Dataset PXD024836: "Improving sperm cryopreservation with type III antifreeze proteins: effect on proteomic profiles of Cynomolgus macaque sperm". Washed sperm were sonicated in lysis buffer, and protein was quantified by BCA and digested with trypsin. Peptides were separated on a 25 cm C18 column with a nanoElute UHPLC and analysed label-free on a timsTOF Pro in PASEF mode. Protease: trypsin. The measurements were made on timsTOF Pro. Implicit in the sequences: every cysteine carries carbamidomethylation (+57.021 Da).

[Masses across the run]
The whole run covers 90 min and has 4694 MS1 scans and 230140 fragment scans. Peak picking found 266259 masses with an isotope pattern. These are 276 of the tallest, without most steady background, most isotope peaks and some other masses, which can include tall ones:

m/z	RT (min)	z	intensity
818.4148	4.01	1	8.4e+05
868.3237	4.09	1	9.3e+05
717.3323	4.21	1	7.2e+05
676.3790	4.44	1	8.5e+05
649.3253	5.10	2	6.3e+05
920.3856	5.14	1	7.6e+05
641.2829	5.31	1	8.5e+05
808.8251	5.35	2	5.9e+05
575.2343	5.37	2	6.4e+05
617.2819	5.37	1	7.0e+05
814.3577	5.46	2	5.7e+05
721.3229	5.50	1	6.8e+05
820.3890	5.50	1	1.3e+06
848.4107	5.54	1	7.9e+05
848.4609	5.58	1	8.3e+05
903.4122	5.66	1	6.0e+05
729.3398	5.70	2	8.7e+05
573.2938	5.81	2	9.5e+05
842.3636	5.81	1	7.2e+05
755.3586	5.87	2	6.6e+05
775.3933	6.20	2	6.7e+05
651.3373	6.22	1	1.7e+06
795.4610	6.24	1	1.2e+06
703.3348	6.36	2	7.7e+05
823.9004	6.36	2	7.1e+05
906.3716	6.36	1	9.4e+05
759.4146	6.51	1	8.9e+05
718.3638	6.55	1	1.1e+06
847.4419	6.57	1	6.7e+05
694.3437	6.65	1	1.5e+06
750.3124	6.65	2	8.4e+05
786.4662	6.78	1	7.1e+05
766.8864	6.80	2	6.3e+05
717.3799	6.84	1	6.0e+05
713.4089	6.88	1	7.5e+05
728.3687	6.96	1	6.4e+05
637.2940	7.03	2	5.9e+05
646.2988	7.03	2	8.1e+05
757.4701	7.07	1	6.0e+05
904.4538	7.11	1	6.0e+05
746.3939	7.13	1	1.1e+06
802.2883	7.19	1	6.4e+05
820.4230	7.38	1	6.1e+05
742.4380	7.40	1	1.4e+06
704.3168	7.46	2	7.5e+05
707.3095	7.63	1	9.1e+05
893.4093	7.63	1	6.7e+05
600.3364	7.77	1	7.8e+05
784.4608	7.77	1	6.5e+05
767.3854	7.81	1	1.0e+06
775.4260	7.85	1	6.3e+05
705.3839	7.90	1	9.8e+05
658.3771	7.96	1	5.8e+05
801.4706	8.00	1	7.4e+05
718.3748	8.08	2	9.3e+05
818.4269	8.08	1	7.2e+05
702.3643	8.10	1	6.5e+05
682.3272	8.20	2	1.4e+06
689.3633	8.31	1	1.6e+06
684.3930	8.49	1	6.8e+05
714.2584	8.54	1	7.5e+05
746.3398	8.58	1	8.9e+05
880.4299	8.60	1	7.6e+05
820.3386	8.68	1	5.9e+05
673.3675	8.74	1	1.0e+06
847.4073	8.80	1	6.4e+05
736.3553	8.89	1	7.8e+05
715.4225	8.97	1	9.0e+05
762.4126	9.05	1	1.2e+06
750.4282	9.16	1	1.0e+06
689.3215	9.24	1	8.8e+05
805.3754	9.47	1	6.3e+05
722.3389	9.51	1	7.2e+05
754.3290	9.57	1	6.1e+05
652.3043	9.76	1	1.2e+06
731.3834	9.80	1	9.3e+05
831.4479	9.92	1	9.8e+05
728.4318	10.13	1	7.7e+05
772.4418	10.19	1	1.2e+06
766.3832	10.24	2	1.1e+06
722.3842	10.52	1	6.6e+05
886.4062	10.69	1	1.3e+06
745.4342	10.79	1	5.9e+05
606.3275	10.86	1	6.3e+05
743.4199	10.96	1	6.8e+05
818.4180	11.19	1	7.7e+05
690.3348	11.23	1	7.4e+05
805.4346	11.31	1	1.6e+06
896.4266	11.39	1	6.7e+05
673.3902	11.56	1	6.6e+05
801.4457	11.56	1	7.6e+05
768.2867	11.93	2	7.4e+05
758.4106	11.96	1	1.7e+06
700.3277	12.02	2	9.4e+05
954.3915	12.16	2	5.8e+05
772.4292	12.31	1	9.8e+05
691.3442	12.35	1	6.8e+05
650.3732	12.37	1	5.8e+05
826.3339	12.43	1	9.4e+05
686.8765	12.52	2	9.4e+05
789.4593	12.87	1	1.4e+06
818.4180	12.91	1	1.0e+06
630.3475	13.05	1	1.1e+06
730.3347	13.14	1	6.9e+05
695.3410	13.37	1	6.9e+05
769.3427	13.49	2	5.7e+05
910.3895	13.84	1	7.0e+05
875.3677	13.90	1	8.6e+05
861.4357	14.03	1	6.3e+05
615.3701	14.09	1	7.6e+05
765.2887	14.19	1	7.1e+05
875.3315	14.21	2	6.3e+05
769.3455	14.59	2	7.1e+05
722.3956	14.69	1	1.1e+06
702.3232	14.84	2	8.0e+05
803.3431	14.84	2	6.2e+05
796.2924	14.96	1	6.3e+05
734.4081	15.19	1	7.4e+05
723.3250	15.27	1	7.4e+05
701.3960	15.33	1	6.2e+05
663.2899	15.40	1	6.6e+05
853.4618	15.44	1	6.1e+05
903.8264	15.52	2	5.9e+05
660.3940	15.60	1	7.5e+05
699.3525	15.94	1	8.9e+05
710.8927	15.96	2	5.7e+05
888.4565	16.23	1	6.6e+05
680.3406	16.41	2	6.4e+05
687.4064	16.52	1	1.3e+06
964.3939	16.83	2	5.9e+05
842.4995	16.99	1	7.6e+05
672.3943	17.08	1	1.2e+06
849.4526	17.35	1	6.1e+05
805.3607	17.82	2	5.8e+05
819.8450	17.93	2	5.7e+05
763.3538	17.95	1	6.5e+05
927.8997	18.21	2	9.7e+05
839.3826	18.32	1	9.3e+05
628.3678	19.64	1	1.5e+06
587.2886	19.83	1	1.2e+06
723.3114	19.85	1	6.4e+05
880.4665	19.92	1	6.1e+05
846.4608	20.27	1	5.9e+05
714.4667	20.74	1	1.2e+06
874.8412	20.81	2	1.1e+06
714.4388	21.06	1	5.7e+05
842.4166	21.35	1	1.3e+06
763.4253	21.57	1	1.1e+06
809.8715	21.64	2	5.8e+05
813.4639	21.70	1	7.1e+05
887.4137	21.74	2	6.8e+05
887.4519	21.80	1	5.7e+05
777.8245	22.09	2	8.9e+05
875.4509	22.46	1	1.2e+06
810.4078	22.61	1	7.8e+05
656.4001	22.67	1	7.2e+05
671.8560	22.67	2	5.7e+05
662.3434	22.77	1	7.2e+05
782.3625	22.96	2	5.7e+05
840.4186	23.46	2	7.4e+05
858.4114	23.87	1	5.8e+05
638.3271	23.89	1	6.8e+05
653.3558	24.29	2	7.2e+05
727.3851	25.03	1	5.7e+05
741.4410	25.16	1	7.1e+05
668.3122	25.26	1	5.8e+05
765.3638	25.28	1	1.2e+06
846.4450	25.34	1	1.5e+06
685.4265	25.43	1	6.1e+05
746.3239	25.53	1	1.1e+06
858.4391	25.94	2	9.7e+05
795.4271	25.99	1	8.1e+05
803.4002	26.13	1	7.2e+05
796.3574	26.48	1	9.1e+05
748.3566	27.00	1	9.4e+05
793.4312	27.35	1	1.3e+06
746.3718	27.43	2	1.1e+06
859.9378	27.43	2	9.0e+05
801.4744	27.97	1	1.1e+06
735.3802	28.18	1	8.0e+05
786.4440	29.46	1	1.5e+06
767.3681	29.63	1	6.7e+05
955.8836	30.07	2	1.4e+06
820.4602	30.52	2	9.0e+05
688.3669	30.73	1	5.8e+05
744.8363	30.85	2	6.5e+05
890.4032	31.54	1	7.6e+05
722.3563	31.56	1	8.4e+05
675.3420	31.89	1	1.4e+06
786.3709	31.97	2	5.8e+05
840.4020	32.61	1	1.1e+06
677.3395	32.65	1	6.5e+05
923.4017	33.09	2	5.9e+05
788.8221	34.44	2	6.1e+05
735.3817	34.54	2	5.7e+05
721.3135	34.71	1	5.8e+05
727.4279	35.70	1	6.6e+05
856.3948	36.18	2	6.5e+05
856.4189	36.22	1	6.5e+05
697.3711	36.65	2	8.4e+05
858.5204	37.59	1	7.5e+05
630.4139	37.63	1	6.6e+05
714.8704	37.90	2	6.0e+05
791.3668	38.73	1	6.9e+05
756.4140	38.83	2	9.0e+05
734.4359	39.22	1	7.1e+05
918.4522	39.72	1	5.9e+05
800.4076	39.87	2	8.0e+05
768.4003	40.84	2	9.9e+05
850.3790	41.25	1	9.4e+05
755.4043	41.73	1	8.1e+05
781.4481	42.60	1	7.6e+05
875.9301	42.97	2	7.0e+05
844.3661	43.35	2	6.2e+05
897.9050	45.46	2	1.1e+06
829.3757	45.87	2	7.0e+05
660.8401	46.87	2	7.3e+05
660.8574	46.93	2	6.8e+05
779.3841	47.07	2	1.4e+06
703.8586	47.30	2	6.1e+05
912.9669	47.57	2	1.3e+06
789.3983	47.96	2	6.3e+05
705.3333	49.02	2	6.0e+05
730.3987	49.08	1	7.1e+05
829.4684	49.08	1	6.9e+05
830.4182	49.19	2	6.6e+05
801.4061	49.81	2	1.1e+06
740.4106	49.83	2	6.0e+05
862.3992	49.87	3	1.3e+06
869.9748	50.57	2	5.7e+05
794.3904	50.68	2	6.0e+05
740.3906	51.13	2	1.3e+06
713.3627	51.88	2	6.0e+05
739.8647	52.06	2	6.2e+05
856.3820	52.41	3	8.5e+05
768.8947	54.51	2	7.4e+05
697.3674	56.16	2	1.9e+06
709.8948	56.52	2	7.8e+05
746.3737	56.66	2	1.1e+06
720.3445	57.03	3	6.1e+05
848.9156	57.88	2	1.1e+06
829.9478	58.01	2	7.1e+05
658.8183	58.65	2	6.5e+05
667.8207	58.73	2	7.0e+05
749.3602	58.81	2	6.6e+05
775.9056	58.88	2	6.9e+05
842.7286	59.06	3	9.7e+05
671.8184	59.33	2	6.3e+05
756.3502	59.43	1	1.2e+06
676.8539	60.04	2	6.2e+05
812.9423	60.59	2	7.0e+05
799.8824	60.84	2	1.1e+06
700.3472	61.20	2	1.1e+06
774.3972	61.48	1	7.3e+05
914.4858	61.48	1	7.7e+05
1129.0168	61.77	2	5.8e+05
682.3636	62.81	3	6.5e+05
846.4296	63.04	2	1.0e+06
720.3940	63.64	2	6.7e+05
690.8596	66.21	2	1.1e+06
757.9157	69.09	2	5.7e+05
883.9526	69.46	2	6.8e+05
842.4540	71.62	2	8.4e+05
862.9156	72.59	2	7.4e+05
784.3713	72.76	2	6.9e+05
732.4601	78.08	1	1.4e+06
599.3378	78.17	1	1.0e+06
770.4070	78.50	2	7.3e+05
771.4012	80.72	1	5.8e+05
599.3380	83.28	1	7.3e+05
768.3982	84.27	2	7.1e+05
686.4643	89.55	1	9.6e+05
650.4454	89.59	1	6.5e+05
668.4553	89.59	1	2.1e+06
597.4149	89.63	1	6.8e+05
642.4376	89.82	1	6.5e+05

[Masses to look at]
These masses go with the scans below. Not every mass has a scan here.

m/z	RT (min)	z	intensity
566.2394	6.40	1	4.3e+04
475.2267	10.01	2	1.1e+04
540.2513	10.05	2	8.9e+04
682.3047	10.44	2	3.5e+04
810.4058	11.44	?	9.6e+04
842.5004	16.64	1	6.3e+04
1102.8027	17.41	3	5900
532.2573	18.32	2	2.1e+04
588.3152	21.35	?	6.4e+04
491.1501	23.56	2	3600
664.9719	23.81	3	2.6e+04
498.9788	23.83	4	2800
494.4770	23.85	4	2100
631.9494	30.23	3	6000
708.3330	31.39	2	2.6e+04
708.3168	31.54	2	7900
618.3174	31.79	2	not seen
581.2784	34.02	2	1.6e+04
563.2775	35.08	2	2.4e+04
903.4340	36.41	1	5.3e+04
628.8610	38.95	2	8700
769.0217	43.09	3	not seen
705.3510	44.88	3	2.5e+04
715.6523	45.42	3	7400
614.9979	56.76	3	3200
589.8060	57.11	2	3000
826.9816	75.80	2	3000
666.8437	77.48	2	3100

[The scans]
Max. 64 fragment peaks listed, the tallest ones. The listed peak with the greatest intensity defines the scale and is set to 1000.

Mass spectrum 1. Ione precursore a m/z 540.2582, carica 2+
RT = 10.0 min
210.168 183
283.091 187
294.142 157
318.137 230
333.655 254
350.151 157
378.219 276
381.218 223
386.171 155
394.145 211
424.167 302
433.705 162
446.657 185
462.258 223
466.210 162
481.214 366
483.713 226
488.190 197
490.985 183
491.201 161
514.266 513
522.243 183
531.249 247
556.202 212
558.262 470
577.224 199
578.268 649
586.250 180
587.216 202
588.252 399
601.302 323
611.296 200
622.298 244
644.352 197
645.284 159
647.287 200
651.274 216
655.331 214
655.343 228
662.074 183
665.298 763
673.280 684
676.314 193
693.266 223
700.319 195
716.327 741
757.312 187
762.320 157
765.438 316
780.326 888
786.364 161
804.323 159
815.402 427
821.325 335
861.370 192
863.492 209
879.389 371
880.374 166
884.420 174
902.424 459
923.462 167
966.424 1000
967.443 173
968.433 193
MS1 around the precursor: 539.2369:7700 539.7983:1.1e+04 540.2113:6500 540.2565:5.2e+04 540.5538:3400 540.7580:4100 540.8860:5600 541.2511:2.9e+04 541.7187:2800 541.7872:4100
Leading candidate: LSVDSHFM[+15.9949]K
Certainty: 99%
Other candidates: none found
Marked peaks:
- 294.142: y2
- 578.268: y4
- 665.298: y5
- 780.326: y6
- 879.389: y7
- 966.424: y8
- 483.713: y8++
- 786.364: b7
- 601.302: y5-CH4SO
- 647.287: y5-H2O
- 716.327: y6-CH4SO
- 762.320: y6-H2O
- 861.370: y7-H2O
- 902.424: y8-CH4SO
- 531.249: precursor-H2O++

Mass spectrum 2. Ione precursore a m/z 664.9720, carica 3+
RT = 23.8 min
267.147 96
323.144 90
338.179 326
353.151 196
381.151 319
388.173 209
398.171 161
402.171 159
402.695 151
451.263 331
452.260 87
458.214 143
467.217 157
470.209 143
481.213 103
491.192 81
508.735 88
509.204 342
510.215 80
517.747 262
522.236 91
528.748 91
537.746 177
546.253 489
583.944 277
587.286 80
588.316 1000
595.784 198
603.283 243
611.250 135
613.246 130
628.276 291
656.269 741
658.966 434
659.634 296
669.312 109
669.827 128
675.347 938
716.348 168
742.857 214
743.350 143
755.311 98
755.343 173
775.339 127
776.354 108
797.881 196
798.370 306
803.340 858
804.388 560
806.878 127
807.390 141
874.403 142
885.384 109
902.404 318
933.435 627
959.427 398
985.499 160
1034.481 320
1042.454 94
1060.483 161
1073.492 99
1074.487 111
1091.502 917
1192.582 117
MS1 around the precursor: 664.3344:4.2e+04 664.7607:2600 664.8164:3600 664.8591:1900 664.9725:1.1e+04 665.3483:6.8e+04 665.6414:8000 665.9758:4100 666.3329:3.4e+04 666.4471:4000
Leading candidate: GEGHQFFVGTEESHIYR
Certainty: 99%
Other candidates: none found
Marked peaks:
- 338.179: y2
- 451.263: y3
- 588.316: y4
- 675.347: y5
- 804.388: y6
- 402.695: y6++
- 933.435: y7
- 467.217: y7++
- 1034.481: y8
- 517.747: y8++
- 1091.502: y9
- 546.253: y9++
- 595.784: y10++
- 669.312: y11++
- 742.857: y12++
- 806.878: y13++
- 583.944: y14+++
- 381.151: b4
- 509.204: b5
- 656.269: b6
- 803.340: b7
- 402.171: b7++
- 902.404: b8
- 959.427: b9
- 1060.483: b10
- 458.214: y7-H2O++
- 508.735: y8-H2O++
- 1073.492: y9-H2O
- 1074.487: y9-NH3
- 537.746: y9-NH3++
- 587.286: y10-NH3++
- 797.881: y13-H2O++
- 798.370: y13-NH3++
- 491.192: b5-H2O
- 885.384: b8-NH3
- 1042.454: b10-H2O
- 522.236: b10-NH3++
- 353.151: a4
- 481.213: a5
- 628.276: a6
- 775.339: a7
- 658.966: precursor-H2O+++
- 323.144: int(GHQ)
- 470.209: int(GHQF)

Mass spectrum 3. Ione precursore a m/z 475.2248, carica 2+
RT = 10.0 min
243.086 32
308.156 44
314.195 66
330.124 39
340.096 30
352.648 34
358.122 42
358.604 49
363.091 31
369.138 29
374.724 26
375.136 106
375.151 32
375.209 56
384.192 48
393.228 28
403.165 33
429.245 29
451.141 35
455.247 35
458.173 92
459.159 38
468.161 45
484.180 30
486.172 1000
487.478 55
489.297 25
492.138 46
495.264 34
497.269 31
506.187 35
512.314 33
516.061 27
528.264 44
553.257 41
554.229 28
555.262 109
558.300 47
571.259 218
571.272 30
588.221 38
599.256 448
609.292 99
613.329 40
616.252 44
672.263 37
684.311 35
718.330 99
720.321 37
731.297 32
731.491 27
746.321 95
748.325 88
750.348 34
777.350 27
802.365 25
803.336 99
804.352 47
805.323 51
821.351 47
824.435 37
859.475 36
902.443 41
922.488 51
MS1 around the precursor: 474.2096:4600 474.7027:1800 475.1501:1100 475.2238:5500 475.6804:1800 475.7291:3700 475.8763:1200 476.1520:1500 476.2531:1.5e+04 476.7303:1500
Leading candidate: no peptide assigned

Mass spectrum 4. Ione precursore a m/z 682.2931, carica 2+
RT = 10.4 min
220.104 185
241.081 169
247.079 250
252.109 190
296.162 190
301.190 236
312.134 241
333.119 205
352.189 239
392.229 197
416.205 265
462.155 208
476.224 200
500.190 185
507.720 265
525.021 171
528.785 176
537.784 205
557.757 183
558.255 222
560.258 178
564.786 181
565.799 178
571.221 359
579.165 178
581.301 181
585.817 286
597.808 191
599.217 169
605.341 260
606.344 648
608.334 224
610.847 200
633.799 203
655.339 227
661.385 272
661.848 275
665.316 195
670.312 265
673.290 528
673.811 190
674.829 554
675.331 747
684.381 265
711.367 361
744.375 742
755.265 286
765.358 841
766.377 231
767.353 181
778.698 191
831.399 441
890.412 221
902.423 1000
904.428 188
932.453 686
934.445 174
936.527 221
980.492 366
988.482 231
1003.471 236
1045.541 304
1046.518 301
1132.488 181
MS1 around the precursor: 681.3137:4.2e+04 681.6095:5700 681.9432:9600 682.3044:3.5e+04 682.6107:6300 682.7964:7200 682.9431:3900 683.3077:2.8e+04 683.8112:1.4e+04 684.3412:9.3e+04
Leading candidate: CAETHCSMLVR
Certainty: 50%
Other candidates: other (50%)
Marked peaks:
- 605.341: y5
- 902.423: y7
- 1003.471: y8
- 599.217: b5
- 557.757: y9-H2O++
- 558.255: y9-NH3++
- 333.119: a3
- 673.290: precursor-H2O++

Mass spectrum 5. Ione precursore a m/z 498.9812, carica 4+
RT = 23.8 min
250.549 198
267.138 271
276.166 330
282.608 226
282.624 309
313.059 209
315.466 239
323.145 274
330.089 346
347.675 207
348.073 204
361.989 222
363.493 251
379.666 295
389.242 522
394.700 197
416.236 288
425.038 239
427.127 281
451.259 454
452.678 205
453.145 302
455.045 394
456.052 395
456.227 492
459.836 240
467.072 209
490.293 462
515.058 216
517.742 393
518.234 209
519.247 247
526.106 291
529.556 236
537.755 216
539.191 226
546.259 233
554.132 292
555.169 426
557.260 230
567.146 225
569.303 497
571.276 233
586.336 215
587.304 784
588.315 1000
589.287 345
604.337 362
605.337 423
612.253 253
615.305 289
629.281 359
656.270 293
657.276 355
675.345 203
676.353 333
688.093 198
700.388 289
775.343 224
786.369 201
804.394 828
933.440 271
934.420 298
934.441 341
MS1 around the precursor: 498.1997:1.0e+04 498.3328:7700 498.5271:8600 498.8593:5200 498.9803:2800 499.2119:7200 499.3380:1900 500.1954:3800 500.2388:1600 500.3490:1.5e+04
Same neutral mass as scan 2, in a different charge state and at about the same time. Shared peaks include scan 2's b6, y3, y4, y5, y6, y7, y8++ and y9++.
Leading candidate: GEGHQFFVGTEESHIYR
Certainty: 99%
Other candidates: none found
Marked peaks:
- 451.259: y3
- 588.315: y4
- 675.345: y5
- 804.394: y6
- 933.440: y7
- 517.742: y8++
- 546.259: y9++
- 656.270: b6
- 786.369: y6-H2O

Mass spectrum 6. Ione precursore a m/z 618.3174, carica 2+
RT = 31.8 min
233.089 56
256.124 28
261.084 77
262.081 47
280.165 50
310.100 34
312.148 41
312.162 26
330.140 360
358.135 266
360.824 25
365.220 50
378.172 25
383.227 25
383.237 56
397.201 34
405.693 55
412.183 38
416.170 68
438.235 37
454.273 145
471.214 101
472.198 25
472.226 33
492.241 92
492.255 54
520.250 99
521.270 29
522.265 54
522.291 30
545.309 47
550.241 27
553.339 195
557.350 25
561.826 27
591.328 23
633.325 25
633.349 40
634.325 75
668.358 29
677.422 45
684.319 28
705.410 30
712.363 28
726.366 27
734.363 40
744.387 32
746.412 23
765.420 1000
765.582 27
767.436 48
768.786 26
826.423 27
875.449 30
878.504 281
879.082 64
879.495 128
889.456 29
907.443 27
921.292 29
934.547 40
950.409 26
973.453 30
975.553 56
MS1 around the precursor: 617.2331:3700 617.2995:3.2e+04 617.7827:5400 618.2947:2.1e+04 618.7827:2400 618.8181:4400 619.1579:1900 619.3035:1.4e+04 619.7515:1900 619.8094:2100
Leading candidate: D[-18.0106]YPLPDVAHVK
Certainty: 90%
Other candidates: none found
Marked peaks:
- 383.237: y3
- 454.273: y4
- 553.339: y5
- 668.358: y6
- 765.420: y7
- 878.504: y8
- 975.553: y9
- 261.084: b2
- 358.135: b3
- 471.214: b4
- 233.089: a2
- 330.140: a3
- 520.250: int(PDVAH)
- 522.291: int(PLPDV)

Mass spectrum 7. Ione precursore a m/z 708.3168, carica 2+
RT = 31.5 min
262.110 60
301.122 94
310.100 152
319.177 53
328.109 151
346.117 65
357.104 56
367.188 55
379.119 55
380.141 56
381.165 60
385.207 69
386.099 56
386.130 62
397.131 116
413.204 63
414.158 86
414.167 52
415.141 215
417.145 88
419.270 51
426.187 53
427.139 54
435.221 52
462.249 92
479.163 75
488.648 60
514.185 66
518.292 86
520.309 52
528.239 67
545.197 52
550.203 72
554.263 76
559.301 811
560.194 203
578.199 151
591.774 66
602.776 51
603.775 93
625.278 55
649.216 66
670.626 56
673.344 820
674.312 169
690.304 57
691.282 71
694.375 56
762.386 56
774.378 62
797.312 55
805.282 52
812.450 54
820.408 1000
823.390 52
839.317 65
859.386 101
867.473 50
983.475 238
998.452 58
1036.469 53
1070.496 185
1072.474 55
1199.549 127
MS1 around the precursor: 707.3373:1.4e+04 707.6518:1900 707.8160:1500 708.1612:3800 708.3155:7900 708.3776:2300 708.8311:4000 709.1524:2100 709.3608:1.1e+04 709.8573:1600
Leading candidate: ESESYFNPSDIK
Certainty: 99%
Other candidates: none found
Marked peaks:
- 462.249: y4
- 559.301: y5
- 673.344: y6
- 820.408: y7
- 983.475: y8
- 1070.496: y9
- 1199.549: y10
- 346.117: b3
- 328.109: b3-H2O
- 415.141: b4-H2O
- 578.199: b5-H2O
- 839.317: b7-H2O
- 380.141: int(ESY)
- 414.158: int(NPSD)

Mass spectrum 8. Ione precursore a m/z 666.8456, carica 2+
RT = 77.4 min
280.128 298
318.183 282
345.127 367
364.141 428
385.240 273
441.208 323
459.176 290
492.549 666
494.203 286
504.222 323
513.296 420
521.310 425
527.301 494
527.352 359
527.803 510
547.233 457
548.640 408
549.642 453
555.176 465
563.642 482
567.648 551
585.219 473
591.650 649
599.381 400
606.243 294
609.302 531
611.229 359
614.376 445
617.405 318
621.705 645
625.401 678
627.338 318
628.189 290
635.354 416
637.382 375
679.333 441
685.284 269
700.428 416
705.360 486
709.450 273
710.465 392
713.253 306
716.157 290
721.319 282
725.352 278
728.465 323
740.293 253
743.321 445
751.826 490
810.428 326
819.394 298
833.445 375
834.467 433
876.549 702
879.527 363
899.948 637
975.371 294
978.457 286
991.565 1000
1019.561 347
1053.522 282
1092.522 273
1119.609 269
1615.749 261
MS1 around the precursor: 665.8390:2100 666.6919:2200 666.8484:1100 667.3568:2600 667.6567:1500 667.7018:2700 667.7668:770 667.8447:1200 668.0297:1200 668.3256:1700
Leading candidate: DVEDFLSPLLGK
Certainty: 90%
Other candidates: none found
Marked peaks:
- 527.352: y5
- 614.376: y6
- 459.176: b4
- 606.243: b5
- 709.450: y7-H2O

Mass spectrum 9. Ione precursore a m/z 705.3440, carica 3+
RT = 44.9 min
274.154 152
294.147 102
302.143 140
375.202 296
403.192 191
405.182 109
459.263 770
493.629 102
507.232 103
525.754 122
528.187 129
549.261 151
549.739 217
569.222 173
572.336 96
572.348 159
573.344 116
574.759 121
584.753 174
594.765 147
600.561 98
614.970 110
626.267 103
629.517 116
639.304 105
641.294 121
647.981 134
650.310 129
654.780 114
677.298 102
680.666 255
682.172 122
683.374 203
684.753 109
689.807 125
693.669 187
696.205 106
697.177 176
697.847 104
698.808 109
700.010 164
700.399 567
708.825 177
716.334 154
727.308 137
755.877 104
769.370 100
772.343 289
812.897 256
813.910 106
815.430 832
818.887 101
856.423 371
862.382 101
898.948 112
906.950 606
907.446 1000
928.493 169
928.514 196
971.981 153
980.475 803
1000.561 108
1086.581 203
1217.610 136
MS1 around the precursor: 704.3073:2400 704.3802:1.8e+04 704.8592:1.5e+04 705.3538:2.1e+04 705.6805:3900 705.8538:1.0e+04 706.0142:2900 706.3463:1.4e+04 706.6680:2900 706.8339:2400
Leading candidate: GPFTSNVGHMSALDQIGQVR
Certainty: 99%
Other candidates: none found
Marked peaks:
- 459.263: y4
- 572.348: y5
- 700.399: y6
- 815.430: y7
- 928.514: y8
- 1086.581: y10
- 1217.610: y11
- 755.877: y14++
- 812.897: y15++
- 856.423: y16++
- 906.950: y17++
- 980.475: y18++
- 302.143: b3
- 403.192: b4
- 650.310: b13++
- 683.374: y6-NH3
- 697.847: y13-NH3++
- 971.981: y18-NH3++
- 549.739: b11-NH3++
- 584.753: b12-H2O++
- 641.294: b13-H2O++
- 698.808: b14-H2O++
- 274.154: a3
- 375.202: a4
- 907.446: y17++ M+1

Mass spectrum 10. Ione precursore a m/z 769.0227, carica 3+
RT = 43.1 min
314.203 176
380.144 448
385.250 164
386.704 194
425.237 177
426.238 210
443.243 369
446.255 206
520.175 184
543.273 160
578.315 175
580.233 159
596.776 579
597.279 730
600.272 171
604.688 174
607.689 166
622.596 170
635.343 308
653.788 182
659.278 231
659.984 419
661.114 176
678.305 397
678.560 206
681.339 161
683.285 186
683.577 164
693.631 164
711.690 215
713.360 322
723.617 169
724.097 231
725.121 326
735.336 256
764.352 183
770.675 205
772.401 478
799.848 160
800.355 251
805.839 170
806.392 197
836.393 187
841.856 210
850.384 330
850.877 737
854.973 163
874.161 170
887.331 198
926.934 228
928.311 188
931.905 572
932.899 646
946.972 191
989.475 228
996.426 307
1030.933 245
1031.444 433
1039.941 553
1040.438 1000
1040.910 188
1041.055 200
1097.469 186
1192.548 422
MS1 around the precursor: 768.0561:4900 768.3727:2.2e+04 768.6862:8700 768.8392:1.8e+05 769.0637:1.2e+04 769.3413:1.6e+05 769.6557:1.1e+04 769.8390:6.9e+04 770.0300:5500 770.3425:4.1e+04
Leading candidate: LLSEYTENYPCYHSYLPR
Certainty: 99%
Other candidates: none found
Marked peaks:
- 385.250: y3
- 635.343: y5
- 772.401: y6
- 386.704: y6++
- 1192.548: y9
- 596.776: y9++
- 678.305: y10++
- 735.336: y11++
- 799.848: y12++
- 931.905: y14++
- 996.426: y15++
- 1039.941: y16++
- 693.631: y16+++
- 314.203: b3
- 443.243: b4
- 836.393: b7
- 841.856: y13-NH3++
- 1030.933: y16-H2O++
- 425.237: b4-H2O
- 597.279: y9++ M+1
- 800.355: y12++ M+1
- 1040.438: y16++ M+1

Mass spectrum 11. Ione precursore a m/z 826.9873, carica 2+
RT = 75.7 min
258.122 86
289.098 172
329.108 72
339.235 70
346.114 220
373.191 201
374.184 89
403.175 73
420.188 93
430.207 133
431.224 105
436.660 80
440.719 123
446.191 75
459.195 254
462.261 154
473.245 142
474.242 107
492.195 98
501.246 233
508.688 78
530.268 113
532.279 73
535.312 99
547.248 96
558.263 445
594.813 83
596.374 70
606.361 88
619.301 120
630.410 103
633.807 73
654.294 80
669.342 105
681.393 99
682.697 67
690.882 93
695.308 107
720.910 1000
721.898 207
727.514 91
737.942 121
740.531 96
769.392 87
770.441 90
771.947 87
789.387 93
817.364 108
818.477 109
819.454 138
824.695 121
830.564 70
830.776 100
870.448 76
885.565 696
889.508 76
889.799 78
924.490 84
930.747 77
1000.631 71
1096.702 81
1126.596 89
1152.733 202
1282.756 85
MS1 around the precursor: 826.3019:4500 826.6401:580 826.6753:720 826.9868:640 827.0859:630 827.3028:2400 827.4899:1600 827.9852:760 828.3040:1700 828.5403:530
Leading candidate: LVCGAGPIGVVSLLVAK
Certainty: 99%
Other candidates: none found
Marked peaks:
- 630.410: y6
- 885.565: y9
- 1152.733: y12
- 720.910: y15++
- 770.441: y16++
- 373.191: b3
- 430.207: b4
- 501.246: b5
- 558.263: b6
- 924.490: b10
- 530.268: a6
- 818.477: precursor-NH3++
- 346.114: int(CGAG)

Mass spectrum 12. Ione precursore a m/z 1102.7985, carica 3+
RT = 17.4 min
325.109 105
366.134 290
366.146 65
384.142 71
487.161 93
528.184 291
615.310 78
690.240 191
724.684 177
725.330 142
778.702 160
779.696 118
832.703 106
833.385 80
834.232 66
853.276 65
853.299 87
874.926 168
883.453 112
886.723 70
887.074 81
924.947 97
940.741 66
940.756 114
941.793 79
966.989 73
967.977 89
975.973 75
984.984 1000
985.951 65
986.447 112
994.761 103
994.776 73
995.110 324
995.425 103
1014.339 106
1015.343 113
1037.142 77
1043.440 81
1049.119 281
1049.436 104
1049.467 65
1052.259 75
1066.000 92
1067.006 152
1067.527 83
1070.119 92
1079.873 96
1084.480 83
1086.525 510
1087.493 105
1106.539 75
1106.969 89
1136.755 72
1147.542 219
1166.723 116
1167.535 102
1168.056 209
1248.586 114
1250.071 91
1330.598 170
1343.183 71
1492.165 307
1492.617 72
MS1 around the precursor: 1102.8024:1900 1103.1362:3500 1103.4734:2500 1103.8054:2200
Leading candidate: none found

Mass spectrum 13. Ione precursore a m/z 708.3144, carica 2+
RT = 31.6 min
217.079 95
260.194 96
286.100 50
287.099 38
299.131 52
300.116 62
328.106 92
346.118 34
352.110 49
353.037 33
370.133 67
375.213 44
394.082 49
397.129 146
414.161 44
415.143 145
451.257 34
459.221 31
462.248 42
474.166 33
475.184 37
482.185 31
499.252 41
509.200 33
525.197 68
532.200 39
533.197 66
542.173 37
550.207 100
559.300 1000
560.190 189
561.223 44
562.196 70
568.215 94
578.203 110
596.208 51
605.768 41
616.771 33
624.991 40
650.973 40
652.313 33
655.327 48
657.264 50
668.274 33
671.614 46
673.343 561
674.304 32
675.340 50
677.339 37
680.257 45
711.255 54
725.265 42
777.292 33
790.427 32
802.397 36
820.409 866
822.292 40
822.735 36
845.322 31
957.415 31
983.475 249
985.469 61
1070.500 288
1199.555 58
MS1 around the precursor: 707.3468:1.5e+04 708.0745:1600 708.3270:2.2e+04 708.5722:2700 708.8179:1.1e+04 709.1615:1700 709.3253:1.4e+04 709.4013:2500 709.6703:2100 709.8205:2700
The same precursor as scan 7 and at about the same time. Shared peaks include that scan's b3, y4, y5, y6, y7, y8, y9 and y10.
Leading candidate: ESESYFNPSDIK
Certainty: 99%
Other candidates: none found
Marked peaks:
- 260.194: y2
- 375.213: y3
- 462.248: y4
- 559.300: y5
- 673.343: y6
- 820.409: y7
- 983.475: y8
- 1070.500: y9
- 1199.555: y10
- 217.079: b2
- 346.118: b3
- 596.208: b5
- 655.327: y6-H2O
- 802.397: y7-H2O
- 328.106: b3-H2O
- 415.143: b4-H2O
- 578.203: b5-H2O
- 725.265: b6-H2O
- 568.215: a5
- 299.131: int(NPS)
- 300.116: int(PSD)

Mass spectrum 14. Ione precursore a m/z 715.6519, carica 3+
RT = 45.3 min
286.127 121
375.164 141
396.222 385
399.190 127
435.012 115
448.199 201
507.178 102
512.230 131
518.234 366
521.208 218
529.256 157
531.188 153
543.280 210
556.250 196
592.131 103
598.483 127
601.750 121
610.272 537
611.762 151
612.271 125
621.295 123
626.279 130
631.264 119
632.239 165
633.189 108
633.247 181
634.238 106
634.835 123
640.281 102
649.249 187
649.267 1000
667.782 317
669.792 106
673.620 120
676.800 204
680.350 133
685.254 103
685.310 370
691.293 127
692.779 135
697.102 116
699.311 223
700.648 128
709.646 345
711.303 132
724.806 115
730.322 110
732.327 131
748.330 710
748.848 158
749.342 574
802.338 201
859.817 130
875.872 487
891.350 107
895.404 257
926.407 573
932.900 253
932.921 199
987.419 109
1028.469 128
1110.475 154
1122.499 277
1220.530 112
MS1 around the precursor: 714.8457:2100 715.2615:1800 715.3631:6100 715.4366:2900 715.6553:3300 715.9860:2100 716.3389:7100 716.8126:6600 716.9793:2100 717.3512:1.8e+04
Leading candidate: GPQLFHMDPSGT[-18.0106]FVQCDAR
Certainty: 65%
Other candidates: GPQLFHMDPS[-18.0106]GTFVQCDAR (25%)
Positional isomers that this scan does not fully resolve.
Marked peaks (top candidate):
- 521.208: y4
- 649.267: y5
- 748.330: y6
- 895.404: y7
- 448.199: y7++
- 518.234: y9++
- 1122.499: y10
- 610.272: y11++
- 667.782: y12++
- 396.222: b4
- 543.280: b5
- 680.350: b6
- 926.407: b8
- 512.230: b9++
- 1110.475: b10
- 699.311: b13++
- 748.848: b14++
- 631.264: y5-H2O
- 632.239: y5-NH3
- 730.322: y6-H2O
- 601.750: y11-NH3++
- 724.806: y13-NH3++
- 987.419: y17-NH3++
- 709.646: precursor-H2O+++
- 375.164: int(SGT[-18.0106]F)
- 529.256: int(LFHM)

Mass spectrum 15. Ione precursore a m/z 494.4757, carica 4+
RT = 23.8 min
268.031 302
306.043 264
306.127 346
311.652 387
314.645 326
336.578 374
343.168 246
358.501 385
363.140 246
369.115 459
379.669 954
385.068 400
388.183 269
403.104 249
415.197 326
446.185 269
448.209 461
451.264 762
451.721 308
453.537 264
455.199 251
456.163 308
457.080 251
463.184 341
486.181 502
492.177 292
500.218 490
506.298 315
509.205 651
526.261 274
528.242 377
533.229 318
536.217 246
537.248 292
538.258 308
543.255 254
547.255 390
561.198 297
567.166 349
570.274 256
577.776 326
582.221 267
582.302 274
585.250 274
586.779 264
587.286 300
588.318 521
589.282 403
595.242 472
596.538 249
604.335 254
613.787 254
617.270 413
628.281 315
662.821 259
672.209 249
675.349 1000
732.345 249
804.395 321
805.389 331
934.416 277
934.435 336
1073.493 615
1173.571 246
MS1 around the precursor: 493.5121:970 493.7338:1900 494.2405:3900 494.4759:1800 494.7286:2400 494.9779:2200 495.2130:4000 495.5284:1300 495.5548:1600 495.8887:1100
Leading candidate: GEGHQFFVGT[-18.0106]EESHIYR
Certainty: 25%
Other candidates: GEGHQFFVGTE[-18.0106]ESHIYR (10%); other (65%)
Positional isomers that this scan does not fully resolve.
Marked peaks (top candidate):
- 451.264: y3
- 588.318: y4
- 675.349: y5
- 804.395: y6
- 1073.493: y9
- 537.248: y9++
- 358.501: y9+++
- 586.779: y10++
- 509.205: b5
- 528.242: y9-H2O++
- 577.776: y10-H2O++
- 363.140: b4-H2O
- 492.177: b5-NH3
- 587.286: y10++ M+1

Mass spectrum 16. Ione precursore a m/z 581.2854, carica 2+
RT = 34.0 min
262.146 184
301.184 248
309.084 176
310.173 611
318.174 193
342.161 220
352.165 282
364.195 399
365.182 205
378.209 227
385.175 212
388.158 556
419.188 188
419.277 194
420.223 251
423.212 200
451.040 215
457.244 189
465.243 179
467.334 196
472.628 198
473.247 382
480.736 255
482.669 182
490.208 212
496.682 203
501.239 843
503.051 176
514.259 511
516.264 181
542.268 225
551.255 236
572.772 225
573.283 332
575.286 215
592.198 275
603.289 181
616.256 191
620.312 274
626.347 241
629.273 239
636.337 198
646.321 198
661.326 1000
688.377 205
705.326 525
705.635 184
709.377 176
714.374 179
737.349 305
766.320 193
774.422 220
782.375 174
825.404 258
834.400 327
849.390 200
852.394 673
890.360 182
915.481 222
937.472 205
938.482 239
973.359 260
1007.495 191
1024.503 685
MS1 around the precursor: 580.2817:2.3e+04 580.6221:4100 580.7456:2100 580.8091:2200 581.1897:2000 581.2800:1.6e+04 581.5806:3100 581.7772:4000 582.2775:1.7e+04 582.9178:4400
Leading candidate: HSYIFGFYK
Certainty: 99%
Other candidates: none found
Marked peaks:
- 310.173: y2
- 457.244: y3
- 514.259: y4
- 661.326: y5
- 774.422: y6
- 937.472: y7
- 1024.503: y8
- 388.158: b3
- 501.239: b4
- 705.326: b6
- 852.394: b7
- 473.247: a4
- 572.772: precursor-NH3++
- 465.243: int(IFGF)
- 938.482: y7 M+1

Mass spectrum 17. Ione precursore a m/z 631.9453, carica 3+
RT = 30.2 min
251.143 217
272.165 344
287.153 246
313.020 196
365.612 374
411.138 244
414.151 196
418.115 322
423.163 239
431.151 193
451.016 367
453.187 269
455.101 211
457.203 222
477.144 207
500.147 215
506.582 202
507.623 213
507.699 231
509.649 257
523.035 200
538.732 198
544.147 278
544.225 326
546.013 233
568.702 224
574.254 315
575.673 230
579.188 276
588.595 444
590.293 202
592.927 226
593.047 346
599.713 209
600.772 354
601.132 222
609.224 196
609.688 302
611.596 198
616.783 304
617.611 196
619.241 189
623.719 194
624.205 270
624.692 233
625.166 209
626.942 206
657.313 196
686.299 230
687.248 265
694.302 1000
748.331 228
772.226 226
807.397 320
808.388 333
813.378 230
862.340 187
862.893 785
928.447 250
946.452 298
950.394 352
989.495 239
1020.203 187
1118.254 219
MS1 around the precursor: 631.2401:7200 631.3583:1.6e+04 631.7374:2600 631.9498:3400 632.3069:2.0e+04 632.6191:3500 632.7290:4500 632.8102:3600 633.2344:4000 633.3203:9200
Leading candidate: not identified

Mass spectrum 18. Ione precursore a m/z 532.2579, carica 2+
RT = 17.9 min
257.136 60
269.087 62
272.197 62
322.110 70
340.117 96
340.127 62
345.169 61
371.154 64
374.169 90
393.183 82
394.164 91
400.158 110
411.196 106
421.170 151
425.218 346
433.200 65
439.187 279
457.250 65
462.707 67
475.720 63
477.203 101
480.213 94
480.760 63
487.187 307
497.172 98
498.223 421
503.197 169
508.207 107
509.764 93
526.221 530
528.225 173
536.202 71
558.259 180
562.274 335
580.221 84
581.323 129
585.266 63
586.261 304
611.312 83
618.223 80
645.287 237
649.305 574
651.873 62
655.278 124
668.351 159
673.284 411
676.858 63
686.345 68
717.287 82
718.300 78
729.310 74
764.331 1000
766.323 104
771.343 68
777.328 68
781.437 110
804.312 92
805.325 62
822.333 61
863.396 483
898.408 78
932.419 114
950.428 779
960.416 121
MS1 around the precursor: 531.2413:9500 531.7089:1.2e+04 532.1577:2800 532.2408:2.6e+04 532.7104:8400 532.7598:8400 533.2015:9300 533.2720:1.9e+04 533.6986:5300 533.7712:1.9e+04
Relative to scan 1, this peptide measures about 16.00 Da lighter. Shifted by that mass: scan 1's y4 to 562.274, y5 to 649.305, y6 to 764.331, y7 to 863.396, y8 to 950.428.
Leading candidate: LSVDSHFMK
Certainty: 99%
Other candidates: none found
Marked peaks:
- 425.218: y3
- 562.274: y4
- 649.305: y5
- 764.331: y6
- 863.396: y7
- 950.428: y8
- 475.720: y8++
- 932.419: y8-H2O
- 272.197: a3
- 439.187: int(VDSH)
- 487.187: int(DSHF)

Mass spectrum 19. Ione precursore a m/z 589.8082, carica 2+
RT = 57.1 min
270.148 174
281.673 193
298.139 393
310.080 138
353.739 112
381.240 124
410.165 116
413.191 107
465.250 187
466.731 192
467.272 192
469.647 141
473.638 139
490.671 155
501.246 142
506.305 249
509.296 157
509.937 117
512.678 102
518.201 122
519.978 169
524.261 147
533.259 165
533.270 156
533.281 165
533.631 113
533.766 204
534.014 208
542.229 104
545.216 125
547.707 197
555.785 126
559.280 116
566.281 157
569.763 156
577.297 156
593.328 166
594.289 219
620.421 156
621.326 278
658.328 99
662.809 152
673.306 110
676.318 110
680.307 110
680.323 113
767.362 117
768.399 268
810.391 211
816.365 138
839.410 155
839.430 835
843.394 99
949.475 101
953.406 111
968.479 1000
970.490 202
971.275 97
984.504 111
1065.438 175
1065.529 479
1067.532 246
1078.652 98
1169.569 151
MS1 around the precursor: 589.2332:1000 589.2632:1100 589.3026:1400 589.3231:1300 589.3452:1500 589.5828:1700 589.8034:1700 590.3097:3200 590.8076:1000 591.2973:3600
Leading candidate: LPEAFDFIAR
Certainty: 99%
Other candidates: none found
Marked peaks:
- 506.305: y4
- 621.326: y5
- 768.399: y6
- 839.430: y7
- 968.479: y8
- 1065.529: y9
- 533.270: y9++
- 673.306: b6
- 524.261: y9-H2O++
- 298.139: int(PEA)

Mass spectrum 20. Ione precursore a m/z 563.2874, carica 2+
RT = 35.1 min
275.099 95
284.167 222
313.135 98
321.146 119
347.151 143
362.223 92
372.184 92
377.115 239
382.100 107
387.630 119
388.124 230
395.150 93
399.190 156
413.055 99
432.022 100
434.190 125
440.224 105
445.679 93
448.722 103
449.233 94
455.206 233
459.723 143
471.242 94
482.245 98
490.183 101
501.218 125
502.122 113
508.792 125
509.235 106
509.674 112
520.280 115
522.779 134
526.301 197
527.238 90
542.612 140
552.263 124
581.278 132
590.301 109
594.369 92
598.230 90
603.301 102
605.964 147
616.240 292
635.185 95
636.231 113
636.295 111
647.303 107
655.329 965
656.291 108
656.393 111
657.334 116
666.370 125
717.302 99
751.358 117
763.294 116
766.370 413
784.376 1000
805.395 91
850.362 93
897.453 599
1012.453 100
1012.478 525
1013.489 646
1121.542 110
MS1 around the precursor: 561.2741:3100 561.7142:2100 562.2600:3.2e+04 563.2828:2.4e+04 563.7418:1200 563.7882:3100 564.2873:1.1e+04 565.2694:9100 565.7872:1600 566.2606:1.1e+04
Leading candidate: LDLEEEIHK
Certainty: 99%
Other candidates: none found
Marked peaks:
- 284.167: y2
- 526.301: y4
- 655.329: y5
- 784.376: y6
- 897.453: y7
- 449.233: y7++
- 1012.478: y8
- 471.242: b4
- 766.370: y6-H2O
- 440.224: y7-H2O++
- 1013.489: y8 M+1

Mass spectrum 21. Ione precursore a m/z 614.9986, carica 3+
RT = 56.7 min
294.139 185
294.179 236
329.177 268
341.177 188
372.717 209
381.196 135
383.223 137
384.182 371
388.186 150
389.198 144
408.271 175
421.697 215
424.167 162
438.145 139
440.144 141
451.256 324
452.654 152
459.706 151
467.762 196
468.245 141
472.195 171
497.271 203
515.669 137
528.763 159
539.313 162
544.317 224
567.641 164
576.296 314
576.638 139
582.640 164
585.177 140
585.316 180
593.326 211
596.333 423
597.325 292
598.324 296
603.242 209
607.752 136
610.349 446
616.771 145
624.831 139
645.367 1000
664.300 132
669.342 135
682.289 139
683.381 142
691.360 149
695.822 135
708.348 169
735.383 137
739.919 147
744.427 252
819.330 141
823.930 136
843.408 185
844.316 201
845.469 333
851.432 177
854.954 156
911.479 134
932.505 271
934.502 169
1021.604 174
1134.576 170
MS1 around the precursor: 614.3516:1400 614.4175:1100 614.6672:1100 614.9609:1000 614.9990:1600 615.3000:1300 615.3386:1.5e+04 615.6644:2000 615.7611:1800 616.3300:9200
Leading candidate: VPDK[+43.0058]LLDSSTVTHLFK
Certainty: 70%
Other candidates: [+43.0058]-VPDKLLDSSTVTHLFK (20%); other (10%)
Positional isomers that this scan does not fully resolve.
Marked peaks (top candidate):
- 294.179: y2
- 544.317: y4
- 645.367: y5
- 744.427: y6
- 372.717: y6++
- 845.469: y7
- 932.505: y8
- 1134.576: y10
- 823.930: y14++
- 596.333: b5
- 911.479: b8
- 294.139: b3-H2O
- 384.182: int(PDK[+43.0058])
- 389.198: int(STVT)
- 610.349: int(PDK[+43.0058]LL)

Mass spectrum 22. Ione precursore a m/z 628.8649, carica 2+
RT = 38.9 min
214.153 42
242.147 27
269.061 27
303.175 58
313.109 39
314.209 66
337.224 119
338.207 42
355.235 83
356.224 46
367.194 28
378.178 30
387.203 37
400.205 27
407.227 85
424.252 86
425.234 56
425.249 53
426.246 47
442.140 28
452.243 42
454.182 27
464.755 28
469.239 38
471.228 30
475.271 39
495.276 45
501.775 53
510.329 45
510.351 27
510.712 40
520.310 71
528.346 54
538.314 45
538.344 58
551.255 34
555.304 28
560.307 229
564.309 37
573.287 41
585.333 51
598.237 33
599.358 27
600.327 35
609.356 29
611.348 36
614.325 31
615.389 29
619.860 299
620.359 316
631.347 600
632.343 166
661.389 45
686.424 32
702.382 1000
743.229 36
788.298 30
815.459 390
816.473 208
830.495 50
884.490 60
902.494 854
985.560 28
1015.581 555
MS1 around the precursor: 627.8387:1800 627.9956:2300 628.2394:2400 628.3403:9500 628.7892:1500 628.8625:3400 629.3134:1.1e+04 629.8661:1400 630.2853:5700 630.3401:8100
Leading candidate: QLLSLAASGLQR
Certainty: 50%
Other candidates: QLLSLAASGIQR (50%)
The sequence fits with Ile and with Leu.
Marked peaks (top candidate):
- 303.175: y2
- 560.307: y5
- 631.347: y6
- 702.382: y7
- 815.459: y8
- 902.494: y9
- 1015.581: y10
- 242.147: b2
- 355.235: b3
- 614.325: y6-NH3
- 884.490: y9-H2O
- 337.224: b3-H2O
- 338.207: b3-NH3
- 424.252: b4-H2O
- 425.234: b4-NH3
- 538.314: b5-NH3
- 609.356: b6-NH3
- 214.153: a2
- 619.860: precursor-H2O++
- 620.359: precursor-NH3++

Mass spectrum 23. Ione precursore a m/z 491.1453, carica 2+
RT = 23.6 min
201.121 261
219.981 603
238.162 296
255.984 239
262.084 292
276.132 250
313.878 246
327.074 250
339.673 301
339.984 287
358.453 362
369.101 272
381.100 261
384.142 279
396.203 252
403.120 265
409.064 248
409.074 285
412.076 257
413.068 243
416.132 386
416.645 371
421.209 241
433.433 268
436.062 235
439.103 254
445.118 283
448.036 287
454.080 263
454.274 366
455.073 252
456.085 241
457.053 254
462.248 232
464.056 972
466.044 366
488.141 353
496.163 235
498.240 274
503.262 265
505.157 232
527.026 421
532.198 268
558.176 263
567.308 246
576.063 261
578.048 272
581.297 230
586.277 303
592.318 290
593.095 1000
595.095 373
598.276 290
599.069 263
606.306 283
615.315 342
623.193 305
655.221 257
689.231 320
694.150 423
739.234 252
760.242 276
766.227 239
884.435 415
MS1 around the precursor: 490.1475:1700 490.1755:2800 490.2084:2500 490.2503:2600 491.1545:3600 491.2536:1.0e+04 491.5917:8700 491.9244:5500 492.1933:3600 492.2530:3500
Leading candidate: none found

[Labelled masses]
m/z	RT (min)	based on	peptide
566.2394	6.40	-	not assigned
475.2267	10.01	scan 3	not assigned
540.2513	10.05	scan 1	LSVDSHFM[+15.9949]K
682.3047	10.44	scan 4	CAETHCSMLVR (uncertain)
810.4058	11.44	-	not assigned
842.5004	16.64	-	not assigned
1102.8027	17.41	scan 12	not assigned
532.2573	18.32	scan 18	LSVDSHFMK
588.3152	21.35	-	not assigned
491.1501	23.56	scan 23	not assigned
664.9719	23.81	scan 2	GEGHQFFVGTEESHIYR
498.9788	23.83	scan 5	GEGHQFFVGTEESHIYR
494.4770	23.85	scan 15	GEGHQFFVGT[-18.0106]EESHIYR (only a guess)
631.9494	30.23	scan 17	not assigned
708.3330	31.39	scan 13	ESESYFNPSDIK
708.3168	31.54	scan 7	ESESYFNPSDIK
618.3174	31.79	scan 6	D[-18.0106]YPLPDVAHVK
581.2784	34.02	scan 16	HSYIFGFYK
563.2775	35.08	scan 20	LDLEEEIHK
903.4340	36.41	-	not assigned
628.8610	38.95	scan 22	QLLSLAASGLQR (I or L uncertain)
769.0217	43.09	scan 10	LLSEYTENYPCYHSYLPR
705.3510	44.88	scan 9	GPFTSNVGHMSALDQIGQVR
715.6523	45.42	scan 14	GPQLFHMDPSGT[-18.0106]FVQCDAR (site uncertain)
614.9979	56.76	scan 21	VPDK[+43.0058]LLDSSTVTHLFK (site uncertain)
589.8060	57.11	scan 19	LPEAFDFIAR
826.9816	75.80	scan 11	LVCGAGPIGVVSLLVAK
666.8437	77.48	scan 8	DVEDFLSPLLGK